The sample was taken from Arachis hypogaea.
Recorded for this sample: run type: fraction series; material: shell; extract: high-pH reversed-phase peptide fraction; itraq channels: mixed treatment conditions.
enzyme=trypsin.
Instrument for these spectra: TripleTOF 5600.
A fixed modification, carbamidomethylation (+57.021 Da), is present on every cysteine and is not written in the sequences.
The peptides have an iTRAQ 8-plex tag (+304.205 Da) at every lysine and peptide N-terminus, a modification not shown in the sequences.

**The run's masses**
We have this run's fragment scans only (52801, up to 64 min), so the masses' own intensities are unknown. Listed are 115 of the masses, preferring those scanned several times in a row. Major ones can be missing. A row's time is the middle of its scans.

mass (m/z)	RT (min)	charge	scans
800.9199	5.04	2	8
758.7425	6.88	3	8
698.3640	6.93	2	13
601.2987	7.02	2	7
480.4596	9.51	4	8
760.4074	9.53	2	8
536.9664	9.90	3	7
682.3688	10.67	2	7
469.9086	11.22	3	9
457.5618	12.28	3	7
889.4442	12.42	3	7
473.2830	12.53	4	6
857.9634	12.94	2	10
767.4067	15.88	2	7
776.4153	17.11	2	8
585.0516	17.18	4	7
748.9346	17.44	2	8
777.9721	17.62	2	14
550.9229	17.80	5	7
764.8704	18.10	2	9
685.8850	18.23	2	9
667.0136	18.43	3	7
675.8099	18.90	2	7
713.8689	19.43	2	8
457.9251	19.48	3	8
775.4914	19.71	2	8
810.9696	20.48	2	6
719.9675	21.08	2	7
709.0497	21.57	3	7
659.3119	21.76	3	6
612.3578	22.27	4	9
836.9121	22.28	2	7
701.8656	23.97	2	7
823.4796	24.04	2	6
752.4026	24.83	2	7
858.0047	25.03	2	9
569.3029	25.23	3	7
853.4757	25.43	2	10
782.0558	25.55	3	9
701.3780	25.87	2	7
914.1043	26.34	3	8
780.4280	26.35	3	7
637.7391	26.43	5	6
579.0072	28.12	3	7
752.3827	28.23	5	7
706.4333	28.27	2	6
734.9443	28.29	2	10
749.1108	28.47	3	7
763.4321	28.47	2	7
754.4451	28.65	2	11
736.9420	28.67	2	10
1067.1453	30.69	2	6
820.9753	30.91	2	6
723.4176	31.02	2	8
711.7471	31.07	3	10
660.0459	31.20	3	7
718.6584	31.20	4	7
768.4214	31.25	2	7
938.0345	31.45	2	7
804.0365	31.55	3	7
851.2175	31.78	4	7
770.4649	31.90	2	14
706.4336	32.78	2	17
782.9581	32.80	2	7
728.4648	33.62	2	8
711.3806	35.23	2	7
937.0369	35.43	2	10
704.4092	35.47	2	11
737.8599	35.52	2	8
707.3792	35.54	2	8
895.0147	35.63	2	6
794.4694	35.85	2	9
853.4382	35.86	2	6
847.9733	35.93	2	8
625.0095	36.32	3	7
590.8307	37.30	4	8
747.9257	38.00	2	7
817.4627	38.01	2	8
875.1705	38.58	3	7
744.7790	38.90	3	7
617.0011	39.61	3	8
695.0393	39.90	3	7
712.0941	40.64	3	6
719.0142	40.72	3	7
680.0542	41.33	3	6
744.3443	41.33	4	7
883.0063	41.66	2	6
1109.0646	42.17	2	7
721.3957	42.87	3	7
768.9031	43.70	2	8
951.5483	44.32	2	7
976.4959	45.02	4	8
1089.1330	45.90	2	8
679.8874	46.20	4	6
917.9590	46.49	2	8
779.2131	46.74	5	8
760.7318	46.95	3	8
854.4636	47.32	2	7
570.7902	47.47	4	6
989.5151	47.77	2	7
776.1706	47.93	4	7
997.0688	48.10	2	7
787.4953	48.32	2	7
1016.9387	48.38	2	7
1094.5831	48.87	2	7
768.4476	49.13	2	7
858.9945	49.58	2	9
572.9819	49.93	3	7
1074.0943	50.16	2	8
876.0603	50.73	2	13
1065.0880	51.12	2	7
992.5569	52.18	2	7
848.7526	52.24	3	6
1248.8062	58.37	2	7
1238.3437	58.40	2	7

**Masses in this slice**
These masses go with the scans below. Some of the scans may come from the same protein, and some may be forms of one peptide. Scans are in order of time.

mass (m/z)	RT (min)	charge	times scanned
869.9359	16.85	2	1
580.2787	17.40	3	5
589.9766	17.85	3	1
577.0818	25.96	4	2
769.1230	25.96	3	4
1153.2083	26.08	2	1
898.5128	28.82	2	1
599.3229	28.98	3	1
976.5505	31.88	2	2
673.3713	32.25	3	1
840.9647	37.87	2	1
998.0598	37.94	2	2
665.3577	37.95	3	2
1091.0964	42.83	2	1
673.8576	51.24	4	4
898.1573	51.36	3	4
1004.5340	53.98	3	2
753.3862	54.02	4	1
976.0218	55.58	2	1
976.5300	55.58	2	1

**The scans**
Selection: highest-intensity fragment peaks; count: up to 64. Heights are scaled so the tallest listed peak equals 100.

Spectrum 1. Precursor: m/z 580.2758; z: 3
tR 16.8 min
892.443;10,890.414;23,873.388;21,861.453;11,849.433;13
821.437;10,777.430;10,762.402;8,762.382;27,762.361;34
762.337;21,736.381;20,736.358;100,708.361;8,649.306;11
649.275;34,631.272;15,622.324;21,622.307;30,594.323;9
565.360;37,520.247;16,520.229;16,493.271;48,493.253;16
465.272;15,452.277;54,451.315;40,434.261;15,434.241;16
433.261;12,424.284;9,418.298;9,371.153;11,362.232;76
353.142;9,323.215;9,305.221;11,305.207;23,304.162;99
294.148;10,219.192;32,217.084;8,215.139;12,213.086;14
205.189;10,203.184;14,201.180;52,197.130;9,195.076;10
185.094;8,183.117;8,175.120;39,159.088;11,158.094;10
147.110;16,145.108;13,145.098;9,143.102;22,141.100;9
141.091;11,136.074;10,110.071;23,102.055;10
Suggested sequence: GMENLQLETDER
P(correct): 0.99
Protein: non-specific serine/threonine protein kinase (Ahy_A01g001650, A0A445EP82)
Ions assigned:
m/z 102.055: imm E
m/z 158.094: y(1)-NH3
m/z 175.120: y(1)
m/z 304.162: y(2)
m/z 362.232: b(1)
m/z 465.272: a(2)
m/z 493.253: y(8)-H2O++
m/z 493.271: b(2)
m/z 520.229: y(4)
m/z 594.323: a(3)
m/z 622.324: b(3)
m/z 631.272: y(5)-H2O
m/z 649.275: y(5)
m/z 708.361: a(4)
m/z 736.358: b(4)
m/z 762.361: y(6)
m/z 849.433: b(5)
m/z 873.388: y(7)-NH3
m/z 890.414: y(7)

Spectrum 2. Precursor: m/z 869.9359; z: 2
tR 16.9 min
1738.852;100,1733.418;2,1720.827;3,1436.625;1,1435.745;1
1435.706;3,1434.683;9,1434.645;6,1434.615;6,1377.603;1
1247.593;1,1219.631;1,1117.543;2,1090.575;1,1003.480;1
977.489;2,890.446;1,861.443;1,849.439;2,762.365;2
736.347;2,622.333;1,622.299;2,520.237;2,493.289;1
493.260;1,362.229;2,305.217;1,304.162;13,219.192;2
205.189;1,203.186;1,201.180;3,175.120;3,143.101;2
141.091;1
Same neutral mass as scan 1, at another charge and at about the same time. Recurring here: that scan's b(1), b(4), b(5), y(1), y(2), y(4) and y(6).
Suggested sequence: GMENLQLETDER
P(correct): 0.99
Protein: non-specific serine/threonine protein kinase (Ahy_A01g001650, A0A445EP82)
Ions assigned:
m/z 175.120: y(1)
m/z 304.162: y(2)
m/z 362.229: b(1)
m/z 493.260: y(8)-H2O++
m/z 520.237: y(4)
m/z 736.347: b(4)
m/z 762.365: y(6)
m/z 849.439: b(5)
m/z 977.489: b(6)
m/z 1090.575: b(7)
m/z 1117.543: y(9)
m/z 1219.631: b(8)
m/z 1435.706: b(10)
m/z 1738.852: prec

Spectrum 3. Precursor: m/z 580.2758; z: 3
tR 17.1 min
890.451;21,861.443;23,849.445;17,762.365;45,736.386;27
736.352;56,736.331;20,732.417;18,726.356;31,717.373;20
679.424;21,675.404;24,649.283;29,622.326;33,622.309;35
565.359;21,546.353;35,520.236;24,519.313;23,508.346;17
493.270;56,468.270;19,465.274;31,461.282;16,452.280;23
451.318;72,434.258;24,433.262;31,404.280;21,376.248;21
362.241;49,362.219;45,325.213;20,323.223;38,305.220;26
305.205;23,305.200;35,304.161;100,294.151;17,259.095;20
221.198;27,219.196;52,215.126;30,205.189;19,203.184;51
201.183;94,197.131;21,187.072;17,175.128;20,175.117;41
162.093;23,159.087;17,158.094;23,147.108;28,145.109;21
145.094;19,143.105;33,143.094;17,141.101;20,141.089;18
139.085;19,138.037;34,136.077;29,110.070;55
The same precursor as scan 1 and at about the same time. Shared peaks include that scan's b(3), b(4), b(5), y(1), y(2), y(4), y(5) and y(6).
Suggested sequence: GMENLQLETDER
P(correct): 0.99
Protein: non-specific serine/threonine protein kinase (Ahy_A01g001650, A0A445EP82)
Ions assigned:
m/z 158.094: y(1)-NH3
m/z 175.117: y(1)
m/z 304.161: y(2)
m/z 362.241: b(1)
m/z 465.274: a(2)
m/z 493.270: b(2)
m/z 520.236: y(4)
m/z 622.309: b(3)
m/z 649.283: y(5)
m/z 736.352: b(4)
m/z 762.365: y(6)
m/z 849.445: b(5)

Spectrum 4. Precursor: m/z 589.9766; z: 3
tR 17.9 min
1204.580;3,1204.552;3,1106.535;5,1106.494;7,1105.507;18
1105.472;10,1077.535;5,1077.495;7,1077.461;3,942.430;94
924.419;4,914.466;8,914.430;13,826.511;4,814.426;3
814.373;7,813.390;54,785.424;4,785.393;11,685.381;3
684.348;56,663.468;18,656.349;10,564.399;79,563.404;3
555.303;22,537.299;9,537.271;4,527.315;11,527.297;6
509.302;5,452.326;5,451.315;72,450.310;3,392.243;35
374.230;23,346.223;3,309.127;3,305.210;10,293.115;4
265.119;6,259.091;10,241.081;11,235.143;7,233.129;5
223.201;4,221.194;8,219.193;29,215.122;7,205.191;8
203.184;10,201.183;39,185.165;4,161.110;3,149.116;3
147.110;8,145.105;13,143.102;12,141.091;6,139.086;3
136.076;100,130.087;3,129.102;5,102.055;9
Suggested sequence: SYEEEYVLK
P(correct): 0.99
Protein: 2Fe-2S ferredoxin-type domain-containing protein (Ahy_B09g095250, A0A444XE35)
Ions assigned:
m/z 102.055: imm E
m/z 136.076: imm Y
m/z 241.081: int EE-H2O
m/z 259.091: int EE
m/z 305.210: whole tag
m/z 392.243: b(1)
m/z 451.315: y(1)
m/z 527.315: a(2)
m/z 537.299: b(2)-H2O
m/z 555.303: b(2)
m/z 564.399: y(2)
m/z 656.349: a(3)
m/z 663.468: y(3)
m/z 684.348: b(3)
m/z 785.393: a(4)
m/z 813.390: b(4)
m/z 924.419: b(5)-H2O
m/z 942.430: b(5)

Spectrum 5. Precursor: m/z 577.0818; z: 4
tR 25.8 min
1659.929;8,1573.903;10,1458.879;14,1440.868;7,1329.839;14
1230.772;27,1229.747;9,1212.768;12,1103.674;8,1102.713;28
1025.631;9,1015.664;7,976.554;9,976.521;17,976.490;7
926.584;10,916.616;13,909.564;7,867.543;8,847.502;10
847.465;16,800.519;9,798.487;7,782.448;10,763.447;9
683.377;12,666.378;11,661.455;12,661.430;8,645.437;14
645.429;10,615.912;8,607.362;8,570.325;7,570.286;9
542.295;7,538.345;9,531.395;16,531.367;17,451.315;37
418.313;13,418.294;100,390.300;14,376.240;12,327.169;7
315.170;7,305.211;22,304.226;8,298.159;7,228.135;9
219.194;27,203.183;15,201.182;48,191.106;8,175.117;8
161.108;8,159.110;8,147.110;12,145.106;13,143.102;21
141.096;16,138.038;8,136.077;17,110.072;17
Suggested sequence: IINSDEVQSVVRPIK
P(correct): 0.99
Protein: Large ribosomal subunit protein uL4 C-terminal domain-containing protein (Ahy_B02g059350, A0A445AGJ8)
Ions assigned:
m/z 305.211: whole tag
m/z 390.300: a(1)
m/z 418.294: b(1)
m/z 451.315: y(1)
m/z 531.367: b(2)
m/z 661.455: y(3)
m/z 800.519: y(4)-NH3
m/z 847.465: b(5)
m/z 916.616: y(5)
m/z 976.521: b(6)
m/z 1102.713: y(7)
m/z 1212.768: y(8)-H2O
m/z 1230.772: y(8)
m/z 1329.839: y(9)
m/z 1440.868: y(10)-H2O
m/z 1458.879: y(10)
m/z 1573.903: y(11)

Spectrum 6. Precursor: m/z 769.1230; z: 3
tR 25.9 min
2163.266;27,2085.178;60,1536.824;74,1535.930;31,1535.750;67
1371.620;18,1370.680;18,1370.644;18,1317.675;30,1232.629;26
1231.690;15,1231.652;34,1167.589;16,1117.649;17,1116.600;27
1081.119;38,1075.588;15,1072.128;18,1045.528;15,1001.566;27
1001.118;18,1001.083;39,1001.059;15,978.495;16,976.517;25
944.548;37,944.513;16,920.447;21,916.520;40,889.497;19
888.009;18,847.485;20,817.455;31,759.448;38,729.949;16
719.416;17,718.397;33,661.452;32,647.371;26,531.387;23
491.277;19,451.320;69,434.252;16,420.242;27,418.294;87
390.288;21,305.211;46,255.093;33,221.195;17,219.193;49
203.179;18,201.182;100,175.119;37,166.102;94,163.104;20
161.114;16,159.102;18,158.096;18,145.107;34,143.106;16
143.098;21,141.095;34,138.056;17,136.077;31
Same neutral mass as scan 5, at another charge and at about the same time. Shared peaks include scan 5's b(1), b(6), y(1) and y(3).
Suggested sequence: IINSDEVQSVVRPIK
P(correct): 0.99
Protein: Large ribosomal subunit protein uL4 C-terminal domain-containing protein (Ahy_B02g059350, A0A445AGJ8)
Ions assigned:
m/z 305.211: whole tag
m/z 418.294: b(1)
m/z 451.320: y(1)
m/z 531.387: b(2)
m/z 661.452: y(3)
m/z 729.949: y(10)++
m/z 847.485: b(5)
m/z 888.009: y(13)++
m/z 944.548: y(14)++
m/z 976.517: b(6)
m/z 1075.588: b(7)

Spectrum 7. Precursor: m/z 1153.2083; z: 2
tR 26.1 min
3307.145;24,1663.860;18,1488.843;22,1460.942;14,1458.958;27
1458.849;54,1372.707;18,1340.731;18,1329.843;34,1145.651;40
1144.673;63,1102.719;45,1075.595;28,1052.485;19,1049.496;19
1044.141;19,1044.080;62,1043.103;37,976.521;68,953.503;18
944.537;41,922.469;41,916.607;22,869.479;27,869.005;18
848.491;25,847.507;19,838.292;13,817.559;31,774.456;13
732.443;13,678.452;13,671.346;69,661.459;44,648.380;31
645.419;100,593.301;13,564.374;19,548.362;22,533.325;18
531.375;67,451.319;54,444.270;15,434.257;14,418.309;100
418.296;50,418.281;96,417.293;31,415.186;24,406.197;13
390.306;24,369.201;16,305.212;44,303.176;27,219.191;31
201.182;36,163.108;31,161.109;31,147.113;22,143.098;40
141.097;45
Same neutral mass as scan 6, in a different charge state and at about the same time. The peaks in common include scan 6's b(1), b(2), b(6), b(7), y(1), y(3) and y(14)++.
Suggested sequence: IINSDEVQSVVRPIK
P(correct): 0.99
Protein: Large ribosomal subunit protein uL4 C-terminal domain-containing protein (Ahy_B02g059350, A0A445AGJ8)
Ions assigned:
m/z 305.212: whole tag
m/z 390.306: a(1)
m/z 418.296: b(1)
m/z 451.319: y(1)
m/z 531.375: b(2)
m/z 645.419: b(3)
m/z 661.459: y(3)
m/z 732.443: b(4)
m/z 817.559: y(4)
m/z 916.607: y(5)
m/z 944.537: y(14)++
m/z 976.521: b(6)
m/z 1075.595: b(7)
m/z 1102.719: y(7)
m/z 1144.673: prec-NH3++
m/z 1329.843: y(9)
m/z 1372.707: b(10)-NH3
m/z 1488.843: b(11)

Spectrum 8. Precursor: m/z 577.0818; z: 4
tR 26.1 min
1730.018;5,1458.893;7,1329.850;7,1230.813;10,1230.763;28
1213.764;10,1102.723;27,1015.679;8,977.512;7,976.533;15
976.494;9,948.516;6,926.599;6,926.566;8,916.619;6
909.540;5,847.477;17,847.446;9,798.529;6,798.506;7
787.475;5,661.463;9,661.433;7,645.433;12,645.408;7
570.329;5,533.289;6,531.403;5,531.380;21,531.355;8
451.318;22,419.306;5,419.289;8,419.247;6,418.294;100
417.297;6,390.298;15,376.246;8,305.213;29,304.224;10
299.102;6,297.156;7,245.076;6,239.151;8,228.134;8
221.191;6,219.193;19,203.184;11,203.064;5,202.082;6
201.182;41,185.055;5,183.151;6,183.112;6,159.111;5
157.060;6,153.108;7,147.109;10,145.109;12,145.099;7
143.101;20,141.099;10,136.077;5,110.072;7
Same precursor as scan 5 and at about the same time. Recurring here: scan 5's b(6), y(1), y(3), y(5), y(7), y(8), y(9) and y(10).
Suggested sequence: IINSDEVQSVVRPIK
P(correct): 0.99
Protein: Large ribosomal subunit protein uL4 C-terminal domain-containing protein (Ahy_B02g059350, A0A445AGJ8)
Ions assigned:
m/z 185.055: int SD-H2O
m/z 202.082: int NS
m/z 203.064: int SD
m/z 228.134: int IN
m/z 245.076: int DE
m/z 305.213: whole tag
m/z 390.298: a(1)
m/z 418.294: b(1)
m/z 451.318: y(1)
m/z 531.380: b(2)
m/z 645.433: b(3)
m/z 661.463: y(3)
m/z 787.475: y(11)++
m/z 847.477: b(5)
m/z 916.619: y(5)
m/z 976.533: b(6)
m/z 1015.679: y(6)
m/z 1102.723: y(7)
m/z 1213.764: y(8)-NH3
m/z 1230.763: y(8)
m/z 1329.850: y(9)
m/z 1458.893: y(10)

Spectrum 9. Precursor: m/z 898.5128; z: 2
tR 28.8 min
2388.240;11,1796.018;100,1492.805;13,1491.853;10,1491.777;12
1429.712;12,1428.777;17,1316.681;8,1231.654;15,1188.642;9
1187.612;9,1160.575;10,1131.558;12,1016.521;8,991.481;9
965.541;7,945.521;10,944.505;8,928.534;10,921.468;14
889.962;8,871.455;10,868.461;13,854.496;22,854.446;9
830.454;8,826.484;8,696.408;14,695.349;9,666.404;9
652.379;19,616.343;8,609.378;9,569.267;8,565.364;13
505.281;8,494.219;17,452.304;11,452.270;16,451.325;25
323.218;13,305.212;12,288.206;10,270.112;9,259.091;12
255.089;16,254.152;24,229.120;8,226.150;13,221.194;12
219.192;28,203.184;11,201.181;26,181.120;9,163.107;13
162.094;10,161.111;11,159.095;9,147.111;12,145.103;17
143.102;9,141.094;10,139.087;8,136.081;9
Suggested sequence: FITYVTDSNK
P(correct): 0.90
Protein: Beta-glucosidase (Ahy_B08g090291, A0A444XZY0)
Ions assigned:
m/z 305.212: whole tag
m/z 451.325: y(1)
m/z 452.270: b(1)
m/z 565.364: b(2)
m/z 652.379: y(3)
m/z 666.404: b(3)
m/z 868.461: y(5)
m/z 928.534: b(5)
m/z 1231.654: b(8)

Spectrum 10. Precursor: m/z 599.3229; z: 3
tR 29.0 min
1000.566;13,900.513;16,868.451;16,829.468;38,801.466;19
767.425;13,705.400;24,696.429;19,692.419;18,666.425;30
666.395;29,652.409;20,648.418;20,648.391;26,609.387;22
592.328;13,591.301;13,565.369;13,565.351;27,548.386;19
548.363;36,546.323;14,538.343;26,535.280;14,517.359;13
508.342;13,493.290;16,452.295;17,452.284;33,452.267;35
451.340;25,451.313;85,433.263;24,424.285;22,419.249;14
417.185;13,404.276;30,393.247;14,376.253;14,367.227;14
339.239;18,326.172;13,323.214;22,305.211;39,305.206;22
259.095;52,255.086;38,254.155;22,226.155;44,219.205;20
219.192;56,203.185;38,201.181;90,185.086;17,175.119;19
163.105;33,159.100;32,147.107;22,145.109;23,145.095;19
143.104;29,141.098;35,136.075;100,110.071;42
Suggested sequence: FITYVTDSNK
P(correct): 0.95
Protein: Beta-glucosidase (Ahy_B08g090291, A0A444XZY0)
Ions assigned:
m/z 136.075: imm Y
m/z 305.211: whole tag
m/z 424.285: a(1)
m/z 451.313: y(1)
m/z 452.284: b(1)
m/z 565.369: b(2)
m/z 648.391: b(3)-H2O
m/z 652.409: y(3)
m/z 666.425: b(3)
m/z 767.425: y(4)
m/z 829.468: b(4)
m/z 868.451: y(5)

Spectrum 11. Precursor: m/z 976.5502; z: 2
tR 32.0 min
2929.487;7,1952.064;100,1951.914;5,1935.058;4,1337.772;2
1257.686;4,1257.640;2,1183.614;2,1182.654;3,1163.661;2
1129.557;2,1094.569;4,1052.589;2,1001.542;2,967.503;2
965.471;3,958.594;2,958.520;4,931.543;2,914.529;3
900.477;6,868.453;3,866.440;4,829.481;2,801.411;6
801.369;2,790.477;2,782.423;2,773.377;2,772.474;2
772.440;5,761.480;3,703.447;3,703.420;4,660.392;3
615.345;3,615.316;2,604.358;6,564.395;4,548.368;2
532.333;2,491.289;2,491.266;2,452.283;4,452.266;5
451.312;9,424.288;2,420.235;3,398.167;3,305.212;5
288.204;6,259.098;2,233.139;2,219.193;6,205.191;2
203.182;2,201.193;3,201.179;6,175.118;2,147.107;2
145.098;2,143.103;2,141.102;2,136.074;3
Suggested sequence: FYGEVTQQMLK
P(correct): 0.90
Protein: Phosphoribulokinase (Ahy_Scaffold1g107368, A0A444WVJ5)
Ions assigned:
m/z 136.074: imm Y
m/z 305.212: whole tag
m/z 424.288: a(1)
m/z 451.312: y(1)
m/z 452.283: b(1)
m/z 564.395: y(2)
m/z 615.345: b(2)
m/z 801.411: b(4)
m/z 900.477: b(5)
m/z 1001.542: b(6)
m/z 1052.589: y(6)
m/z 1257.640: b(8)

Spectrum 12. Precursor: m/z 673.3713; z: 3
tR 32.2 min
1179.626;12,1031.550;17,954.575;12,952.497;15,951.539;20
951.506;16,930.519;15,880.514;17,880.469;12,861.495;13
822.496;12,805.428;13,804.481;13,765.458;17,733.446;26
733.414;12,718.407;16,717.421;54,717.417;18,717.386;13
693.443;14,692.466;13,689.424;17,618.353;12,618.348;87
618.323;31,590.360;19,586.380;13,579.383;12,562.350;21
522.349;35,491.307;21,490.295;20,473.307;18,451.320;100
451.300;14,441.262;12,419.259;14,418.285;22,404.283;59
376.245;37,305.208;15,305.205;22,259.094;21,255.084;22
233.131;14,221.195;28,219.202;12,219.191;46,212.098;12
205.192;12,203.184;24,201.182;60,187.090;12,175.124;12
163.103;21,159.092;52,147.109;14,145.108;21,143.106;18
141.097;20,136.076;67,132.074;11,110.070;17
Suggested sequence: ANQVYAIDFGLAK
P(correct): 0.98
Protein: non-specific serine/threonine protein kinase (Ahy_A01g001650, A0A445EP82)
Ions assigned:
m/z 136.076: imm Y
m/z 376.245: b(1)
m/z 451.320: y(1)
m/z 490.295: b(2)
m/z 522.349: y(2)
m/z 590.360: a(3)
m/z 618.353: b(3)
m/z 689.424: a(4)
m/z 692.466: y(4)
m/z 717.421: b(4)
m/z 822.496: y(5)-NH3
m/z 880.469: b(5)
m/z 951.506: b(6)
m/z 954.575: y(6)
m/z 1179.626: b(8)
Probable second peptide in the scan: VSIEAGSTFGWQK, 3+, precursor 673.37. Ions: b(4) 733.446, y(3) 765.458, b(5) 804.481, b(6) 861.495

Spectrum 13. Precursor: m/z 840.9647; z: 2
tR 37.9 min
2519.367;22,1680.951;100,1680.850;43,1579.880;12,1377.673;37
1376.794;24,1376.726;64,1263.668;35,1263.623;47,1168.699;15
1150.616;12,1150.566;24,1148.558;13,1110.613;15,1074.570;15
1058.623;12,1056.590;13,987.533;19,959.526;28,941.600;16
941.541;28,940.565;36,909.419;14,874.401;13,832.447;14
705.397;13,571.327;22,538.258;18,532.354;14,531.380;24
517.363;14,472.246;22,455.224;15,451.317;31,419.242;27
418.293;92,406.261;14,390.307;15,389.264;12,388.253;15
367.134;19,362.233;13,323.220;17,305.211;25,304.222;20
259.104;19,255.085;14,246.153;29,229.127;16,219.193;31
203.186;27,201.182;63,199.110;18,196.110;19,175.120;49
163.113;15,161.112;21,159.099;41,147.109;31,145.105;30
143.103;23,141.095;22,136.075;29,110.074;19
Suggested sequence: LLYLSSEVPEAR
P(correct): 0.99
Protein: F-box domain-containing protein (Ahy_B03g067764, A0A445A7P5)
Ions assigned:
m/z 136.075: imm Y
m/z 175.120: y(1)
m/z 229.127: y(2)-NH3
m/z 246.153: y(2)
m/z 305.211: whole tag
m/z 390.307: a(1)
m/z 418.293: b(1)
m/z 455.224: y(4)-NH3
m/z 472.246: y(4)
m/z 531.380: b(2)
m/z 571.327: y(5)
m/z 832.447: prec-NH3++
m/z 1110.613: b(7)
m/z 1150.566: y(10)
m/z 1263.668: y(11)

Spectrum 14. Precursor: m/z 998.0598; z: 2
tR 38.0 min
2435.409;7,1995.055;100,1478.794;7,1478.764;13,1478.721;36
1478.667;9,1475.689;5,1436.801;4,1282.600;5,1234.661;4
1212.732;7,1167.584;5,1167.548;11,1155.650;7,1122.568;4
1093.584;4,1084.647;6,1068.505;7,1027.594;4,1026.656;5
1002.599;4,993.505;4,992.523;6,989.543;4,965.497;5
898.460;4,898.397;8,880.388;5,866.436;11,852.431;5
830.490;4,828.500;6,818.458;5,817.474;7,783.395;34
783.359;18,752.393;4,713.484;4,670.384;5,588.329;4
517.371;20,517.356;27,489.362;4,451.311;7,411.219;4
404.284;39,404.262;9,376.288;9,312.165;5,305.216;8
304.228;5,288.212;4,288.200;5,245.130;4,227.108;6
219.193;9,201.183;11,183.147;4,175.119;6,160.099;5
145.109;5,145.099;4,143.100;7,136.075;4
Suggested sequence: VLPVDVVAN(deam)MYQVSR
P(correct): 0.90
Protein: Cupin type-1 domain-containing protein (Ahy_A06g027763, A0A445CPP8)
Ions assigned:
m/z 136.075: imm Y
m/z 175.119: y(1)
m/z 376.288: a(1)
m/z 404.284: b(1)
m/z 489.362: a(2)
m/z 517.371: b(2)
m/z 713.484: b(4)
m/z 783.395: y(6)
m/z 828.500: b(5)
m/z 880.388: y(7)-H2O
m/z 898.397: y(7)
m/z 989.543: prec-NH3++
m/z 1026.656: b(7)
m/z 1068.505: y(9)
m/z 1167.584: y(10)
m/z 1212.732: b(9)
m/z 1282.600: y(11)
m/z 1478.721: y(13)

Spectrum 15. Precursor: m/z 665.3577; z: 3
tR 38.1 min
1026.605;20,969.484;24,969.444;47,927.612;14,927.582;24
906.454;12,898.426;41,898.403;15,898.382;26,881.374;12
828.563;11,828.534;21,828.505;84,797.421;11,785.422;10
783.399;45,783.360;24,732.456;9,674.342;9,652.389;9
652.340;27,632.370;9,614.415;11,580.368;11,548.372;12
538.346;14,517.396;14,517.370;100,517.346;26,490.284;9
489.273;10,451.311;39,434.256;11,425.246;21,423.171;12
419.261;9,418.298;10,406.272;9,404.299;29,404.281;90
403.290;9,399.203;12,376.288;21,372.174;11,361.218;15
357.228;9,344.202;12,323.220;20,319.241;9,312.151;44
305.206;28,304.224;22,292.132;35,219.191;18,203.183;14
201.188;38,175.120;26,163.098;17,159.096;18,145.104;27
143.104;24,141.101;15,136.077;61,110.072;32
Compared with scan 14, the neutral mass is about 1.05 Da lighter. The peaks in common include that scan's b(1), b(2), b(5) and y(1).
Suggested sequence: VLPVDVVANMYQVSR
P(correct): 0.99
Protein: Cupin type-1 domain-containing protein (Ahy_A06g027763, A0A445CPP8)
Ions assigned:
m/z 136.077: imm Y
m/z 175.120: y(1)
m/z 361.218: y(3)
m/z 376.288: a(1)
m/z 404.281: b(1)
m/z 423.171: int MYQ
m/z 489.273: y(4)
m/z 517.370: b(2)
m/z 614.415: b(3)
m/z 652.340: y(5)
m/z 828.505: b(5)
m/z 927.582: b(6)

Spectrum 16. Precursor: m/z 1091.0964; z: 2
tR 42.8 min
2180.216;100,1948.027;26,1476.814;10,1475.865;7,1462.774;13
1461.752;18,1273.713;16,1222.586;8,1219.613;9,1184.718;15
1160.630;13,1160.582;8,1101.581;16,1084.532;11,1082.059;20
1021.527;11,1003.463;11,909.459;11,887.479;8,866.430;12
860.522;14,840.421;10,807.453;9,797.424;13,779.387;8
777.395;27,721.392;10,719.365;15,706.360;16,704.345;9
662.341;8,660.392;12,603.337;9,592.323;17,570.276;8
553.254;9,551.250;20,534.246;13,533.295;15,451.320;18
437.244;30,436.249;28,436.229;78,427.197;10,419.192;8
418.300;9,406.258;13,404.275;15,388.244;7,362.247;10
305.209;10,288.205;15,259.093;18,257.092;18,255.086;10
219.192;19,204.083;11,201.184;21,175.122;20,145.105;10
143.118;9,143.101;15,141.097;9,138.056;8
Suggested sequence: TGENAMINTLIGESSAIR
P(correct): 0.99
Protein: Cupin type-1 domain-containing protein (Ahy_A06g027763, A0A445CPP8)
Ions assigned:
m/z 175.122: y(1)
m/z 288.205: y(2)
m/z 305.209: whole tag
m/z 406.258: b(1)
m/z 533.295: y(5)
m/z 592.323: b(3)
m/z 662.341: y(6)
m/z 706.360: b(4)
m/z 719.365: y(7)
m/z 777.395: b(5)
m/z 1021.527: b(7)
m/z 1082.059: prec-H2O++
m/z 1160.630: y(11)
m/z 1219.613: b(9)-NH3
m/z 1273.713: y(12)
m/z 1462.774: b(11)

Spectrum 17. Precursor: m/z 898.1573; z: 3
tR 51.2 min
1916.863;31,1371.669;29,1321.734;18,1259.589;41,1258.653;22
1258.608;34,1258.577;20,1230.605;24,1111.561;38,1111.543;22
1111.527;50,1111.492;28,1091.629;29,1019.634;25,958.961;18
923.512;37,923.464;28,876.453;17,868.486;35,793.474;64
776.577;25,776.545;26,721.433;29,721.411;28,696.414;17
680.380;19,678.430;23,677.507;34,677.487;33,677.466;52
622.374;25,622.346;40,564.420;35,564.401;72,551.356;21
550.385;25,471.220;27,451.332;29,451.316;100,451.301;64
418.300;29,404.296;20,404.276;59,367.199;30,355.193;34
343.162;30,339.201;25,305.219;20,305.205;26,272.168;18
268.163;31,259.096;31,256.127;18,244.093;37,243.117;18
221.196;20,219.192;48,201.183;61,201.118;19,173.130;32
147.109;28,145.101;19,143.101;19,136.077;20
Suggested sequence: VFEQDMGFLSSQNEVLLK
P(correct): 0.99
Protein: Rieske domain-containing protein (Ahy_B10g104637, A0A444X626)
Ions assigned:
m/z 343.162: int NEV
m/z 404.276: b(1)
m/z 451.316: y(1)
m/z 471.220: int QNEV
m/z 551.356: b(2)
m/z 564.401: y(2)
m/z 677.487: y(3)
m/z 680.380: b(3)
m/z 776.545: y(4)
m/z 923.464: b(5)
m/z 1019.634: y(6)
m/z 1111.543: b(7)
m/z 1230.605: a(8)
m/z 1258.608: b(8)
m/z 1321.734: y(9)
m/z 1371.669: b(9)
m/z 1916.863: b(14)

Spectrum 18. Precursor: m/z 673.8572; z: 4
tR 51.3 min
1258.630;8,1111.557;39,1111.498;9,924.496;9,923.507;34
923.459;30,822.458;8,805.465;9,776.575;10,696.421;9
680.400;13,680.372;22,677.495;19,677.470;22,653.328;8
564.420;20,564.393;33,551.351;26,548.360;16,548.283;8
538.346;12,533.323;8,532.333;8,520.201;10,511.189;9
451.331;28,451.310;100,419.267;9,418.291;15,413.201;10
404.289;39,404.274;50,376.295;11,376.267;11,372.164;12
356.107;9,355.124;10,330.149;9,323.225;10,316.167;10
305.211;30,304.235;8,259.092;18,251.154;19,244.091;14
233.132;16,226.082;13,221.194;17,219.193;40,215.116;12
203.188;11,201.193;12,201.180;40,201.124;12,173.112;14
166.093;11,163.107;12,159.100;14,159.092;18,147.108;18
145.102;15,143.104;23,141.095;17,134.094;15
Same neutral mass as scan 17, in a different charge state and at about the same time. Recurring here: scan 17's b(1), b(2), b(5), b(7), b(8), y(1), y(2) and y(3).
Suggested sequence: VFEQDMGFLSSQNEVLLK
P(correct): 0.99
Protein: Rieske domain-containing protein (Ahy_B10g104637, A0A444X626)
Ions assigned:
m/z 305.211: whole tag
m/z 404.274: b(1)
m/z 451.310: y(1)
m/z 551.351: b(2)
m/z 564.393: y(2)
m/z 677.495: y(3)
m/z 680.400: b(3)
m/z 923.459: b(5)
m/z 1111.557: b(7)
m/z 1258.630: b(8)

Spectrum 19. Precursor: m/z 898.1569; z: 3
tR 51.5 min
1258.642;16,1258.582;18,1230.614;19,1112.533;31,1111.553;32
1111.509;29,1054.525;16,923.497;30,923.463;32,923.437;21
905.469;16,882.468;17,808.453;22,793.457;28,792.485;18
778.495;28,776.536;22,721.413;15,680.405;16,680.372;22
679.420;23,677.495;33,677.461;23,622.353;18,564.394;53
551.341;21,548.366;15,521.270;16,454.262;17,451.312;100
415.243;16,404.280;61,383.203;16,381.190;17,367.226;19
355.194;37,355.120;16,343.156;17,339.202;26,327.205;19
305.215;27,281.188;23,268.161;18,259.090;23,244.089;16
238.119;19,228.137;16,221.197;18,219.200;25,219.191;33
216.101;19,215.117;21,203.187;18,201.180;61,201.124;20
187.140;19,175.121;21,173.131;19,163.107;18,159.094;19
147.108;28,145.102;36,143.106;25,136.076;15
The same precursor as scan 17 and at about the same time. Recurring here: that scan's b(1), b(5), b(7), y(1), y(2) and y(3).
Suggested sequence: VFEQDMGFLSSQNEVLLK
P(correct): 0.99
Protein: Rieske domain-containing protein (Ahy_B10g104637, A0A444X626)
Ions assigned:
m/z 305.215: whole tag
m/z 404.280: b(1)
m/z 451.312: y(1)
m/z 551.341: b(2)
m/z 564.394: y(2)
m/z 677.495: y(3)
m/z 680.405: b(3)
m/z 808.453: b(4)
m/z 905.469: b(5)-H2O
m/z 923.463: b(5)
m/z 1054.525: b(6)
m/z 1111.553: b(7)

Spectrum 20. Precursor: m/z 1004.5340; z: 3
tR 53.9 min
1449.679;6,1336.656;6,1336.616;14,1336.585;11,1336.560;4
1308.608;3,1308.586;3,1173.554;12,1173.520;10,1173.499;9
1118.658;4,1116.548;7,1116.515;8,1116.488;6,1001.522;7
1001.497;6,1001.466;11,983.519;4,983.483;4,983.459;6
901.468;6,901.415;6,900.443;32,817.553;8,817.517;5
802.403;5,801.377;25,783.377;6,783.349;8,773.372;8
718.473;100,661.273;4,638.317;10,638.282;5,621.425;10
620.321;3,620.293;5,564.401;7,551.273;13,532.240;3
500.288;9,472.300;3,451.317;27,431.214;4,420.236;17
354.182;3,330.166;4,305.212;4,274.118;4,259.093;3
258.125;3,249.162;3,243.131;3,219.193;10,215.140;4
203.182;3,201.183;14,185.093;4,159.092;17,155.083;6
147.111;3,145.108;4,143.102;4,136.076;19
Suggested sequence: DMSYVTN(deam)GYLETTLDWVPGIK
P(correct): 0.90
Protein: Glycosyltransferase (Ahy_B06g085725, A0A444YVF2)
Ions assigned:
m/z 136.076: imm Y
m/z 155.083: int PG
m/z 159.092: imm W
m/z 215.140: int TL
m/z 305.212: whole tag
m/z 330.166: int TLD
m/z 420.236: b(1)
m/z 431.214: int TTLD
m/z 451.317: y(1)
m/z 551.273: b(2)
m/z 564.401: y(2)
m/z 620.293: b(3)-H2O
m/z 621.425: y(3)
m/z 638.317: b(3)
m/z 718.473: y(4)
m/z 783.377: b(4)-H2O
m/z 801.377: b(4)
m/z 817.553: y(5)
m/z 900.443: b(5)
m/z 983.483: b(6)-H2O
m/z 1001.497: b(6)
m/z 1116.515: b(7)
m/z 1118.658: y(7)
m/z 1173.554: b(8)
m/z 1308.608: a(9)
m/z 1336.616: b(9)
m/z 1449.679: b(10)

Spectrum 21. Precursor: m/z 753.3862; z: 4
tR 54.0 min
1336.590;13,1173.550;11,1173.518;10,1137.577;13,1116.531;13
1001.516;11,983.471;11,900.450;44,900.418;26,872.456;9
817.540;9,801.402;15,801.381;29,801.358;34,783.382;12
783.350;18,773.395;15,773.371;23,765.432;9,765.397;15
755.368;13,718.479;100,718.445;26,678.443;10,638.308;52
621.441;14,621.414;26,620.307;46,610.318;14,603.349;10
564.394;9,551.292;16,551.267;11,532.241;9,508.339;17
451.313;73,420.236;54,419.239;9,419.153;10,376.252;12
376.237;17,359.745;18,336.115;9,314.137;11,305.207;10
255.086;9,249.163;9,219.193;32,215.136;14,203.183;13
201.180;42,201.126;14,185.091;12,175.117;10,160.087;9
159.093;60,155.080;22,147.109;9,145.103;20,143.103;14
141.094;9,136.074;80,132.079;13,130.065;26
Compared with scan 20, the neutral mass is about 1.06 Da lighter. Recurring here: scan 20's b(3), b(4), b(5), y(1), y(2), y(3), y(4) and y(5).
Suggested sequence: DMSYVTNGYLETTLDWVPGIK
P(correct): 0.90
Protein: Glycosyltransferase (Ahy_B06g085725, A0A444YVF2)
Ions assigned:
m/z 136.074: imm Y
m/z 155.080: int PG
m/z 159.093: imm W
m/z 215.136: int TL
m/z 359.745: y(4)++
m/z 420.236: b(1)
m/z 451.313: y(1)
m/z 551.267: b(2)
m/z 564.394: y(2)
m/z 610.318: a(3)
m/z 620.307: b(3)-H2O
m/z 621.414: y(3)
m/z 638.308: b(3)
m/z 718.479: y(4)
m/z 773.371: a(4)
m/z 783.350: b(4)-H2O
m/z 801.381: b(4)
m/z 817.540: y(5)
m/z 900.450: b(5)
m/z 983.471: b(6)-H2O

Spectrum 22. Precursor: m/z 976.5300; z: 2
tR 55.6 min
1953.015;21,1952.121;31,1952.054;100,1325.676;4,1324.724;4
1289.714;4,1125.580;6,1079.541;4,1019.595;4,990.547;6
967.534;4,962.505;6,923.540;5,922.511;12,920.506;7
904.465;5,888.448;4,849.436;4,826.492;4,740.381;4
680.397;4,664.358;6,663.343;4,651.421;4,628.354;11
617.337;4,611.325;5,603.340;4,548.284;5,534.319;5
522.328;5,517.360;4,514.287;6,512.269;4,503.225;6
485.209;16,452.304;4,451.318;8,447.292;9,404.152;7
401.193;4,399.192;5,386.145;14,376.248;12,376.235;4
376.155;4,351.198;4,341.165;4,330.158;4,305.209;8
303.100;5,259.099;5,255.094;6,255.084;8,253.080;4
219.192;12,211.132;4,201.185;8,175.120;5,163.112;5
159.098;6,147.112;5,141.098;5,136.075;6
Suggested sequence: AASEWLYVVPWGLR selected as M+1
P(correct): 0.80
Protein: Beta-glucosidase (Ahy_B08g090291, A0A444XZY0), if the peptide is right
Ions assigned:
m/z 136.075: imm Y
m/z 175.120: y(1)
m/z 305.209: whole tag
m/z 376.248: b(1)
m/z 447.292: b(2)
m/z 534.319: b(3)
m/z 611.325: y(5)-NH3
m/z 628.354: y(5)
m/z 826.492: y(7)
m/z 849.436: b(5)
m/z 967.534: prec-NH3++
m/z 1125.580: b(7)

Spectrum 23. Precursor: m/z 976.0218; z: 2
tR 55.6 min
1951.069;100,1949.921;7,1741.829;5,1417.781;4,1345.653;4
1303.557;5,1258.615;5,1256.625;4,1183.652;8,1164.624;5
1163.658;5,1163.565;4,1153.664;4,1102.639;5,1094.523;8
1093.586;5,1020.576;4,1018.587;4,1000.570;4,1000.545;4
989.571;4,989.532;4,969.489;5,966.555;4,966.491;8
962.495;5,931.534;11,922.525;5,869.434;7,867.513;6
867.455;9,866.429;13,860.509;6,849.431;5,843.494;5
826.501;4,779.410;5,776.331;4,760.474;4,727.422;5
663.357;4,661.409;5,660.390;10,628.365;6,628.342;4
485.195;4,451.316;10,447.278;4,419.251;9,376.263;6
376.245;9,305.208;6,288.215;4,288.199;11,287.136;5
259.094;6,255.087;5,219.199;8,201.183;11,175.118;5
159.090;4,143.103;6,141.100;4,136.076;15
Suggested sequence: AASEWLYVVPWGLR
P(correct): 0.99
Protein: Beta-glucosidase (Ahy_B08g090291, A0A444XZY0)
Ions assigned:
m/z 136.076: imm Y
m/z 159.090: imm W
m/z 175.118: y(1)
m/z 288.199: y(2)
m/z 376.245: b(1)
m/z 447.278: b(2)
m/z 628.365: y(5)
m/z 663.357: b(4)
m/z 727.422: y(6)
m/z 779.410: y(13)-H2O++
m/z 826.501: y(7)
m/z 849.431: b(5)
m/z 989.571: y(8)
m/z 1102.639: y(9)
m/z 1417.781: y(11)
m/z 1951.069: prec

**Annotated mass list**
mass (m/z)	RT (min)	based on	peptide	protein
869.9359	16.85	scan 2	GMENLQLETDER	non-specific serine/threonine protein kinase (A0A445EP82)
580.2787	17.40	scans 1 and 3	GMENLQLETDER	non-specific serine/threonine protein kinase (A0A445EP82)
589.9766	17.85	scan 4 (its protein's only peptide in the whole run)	SYEEEYVLK	2Fe-2S ferredoxin-type domain-containing protein (A0A444XE35) (rests on one peptide)
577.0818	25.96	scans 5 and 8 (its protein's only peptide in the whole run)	IINSDEVQSVVRPIK	Large ribosomal subunit protein uL4 C-terminal domain-containing protein (A0A445AGJ8) (rests on one peptide)
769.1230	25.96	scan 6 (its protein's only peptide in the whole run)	IINSDEVQSVVRPIK	Large ribosomal subunit protein uL4 C-terminal domain-containing protein (A0A445AGJ8) (rests on one peptide)
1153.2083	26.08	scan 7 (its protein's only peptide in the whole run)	IINSDEVQSVVRPIK	Large ribosomal subunit protein uL4 C-terminal domain-containing protein (A0A445AGJ8) (rests on one peptide)
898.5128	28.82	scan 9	FITYVTDSNK	Beta-glucosidase (A0A444XZY0)
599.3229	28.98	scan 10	FITYVTDSNK	Beta-glucosidase (A0A444XZY0)
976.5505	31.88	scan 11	FYGEVTQQMLK	Phosphoribulokinase (A0A444WVJ5)
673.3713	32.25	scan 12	ANQVYAIDFGLAK	non-specific serine/threonine protein kinase (A0A445EP82)
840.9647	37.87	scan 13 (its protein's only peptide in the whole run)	LLYLSSEVPEAR	F-box domain-containing protein (A0A445A7P5) (rests on one peptide)
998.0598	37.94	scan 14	VLPVDVVAN(deam)MYQVSR	Cupin type-1 domain-containing protein (A0A445CPP8)
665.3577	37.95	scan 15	VLPVDVVANMYQVSR	Cupin type-1 domain-containing protein (A0A445CPP8)
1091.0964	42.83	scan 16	TGENAMINTLIGESSAIR	Cupin type-1 domain-containing protein (A0A445CPP8)
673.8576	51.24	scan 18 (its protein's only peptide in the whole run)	VFEQDMGFLSSQNEVLLK	Rieske domain-containing protein (A0A444X626) (rests on one peptide)
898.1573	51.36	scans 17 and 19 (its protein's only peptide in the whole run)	VFEQDMGFLSSQNEVLLK	Rieske domain-containing protein (A0A444X626) (rests on one peptide)
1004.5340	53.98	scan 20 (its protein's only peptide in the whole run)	DMSYVTN(deam)GYLETTLDWVPGIK	Glycosyltransferase (A0A444YVF2) (rests on one peptide)
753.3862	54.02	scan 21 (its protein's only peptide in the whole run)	DMSYVTNGYLETTLDWVPGIK	Glycosyltransferase (A0A444YVF2) (rests on one peptide)
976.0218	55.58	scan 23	AASEWLYVVPWGLR	Beta-glucosidase (A0A444XZY0)
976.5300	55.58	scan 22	AASEWLYVVPWGLR selected as M+1 (uncertain)	Beta-glucosidase (A0A444XZY0), if the peptide is right

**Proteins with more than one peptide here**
- Scans 1, 2, 3 and 12: 2 peptides of non-specific serine/threonine protein kinase (Ahy_A01g001650, A0A445EP82). These scans cover residues 142-154 and 459-470 of its 473 residues.
- Scans 9, 10 and 23: 2 peptides of Beta-glucosidase (Ahy_B08g090291, A0A444XZY0). These scans cover residues 328-337 and 363-376 of its 633 residues. Scan 22 may belong here too.
- Scans 14, 15 and 16: 2 peptides of Cupin type-1 domain-containing protein (Ahy_A06g027763, A0A445CPP8). These scans cover residues 396-428 of its 460 residues.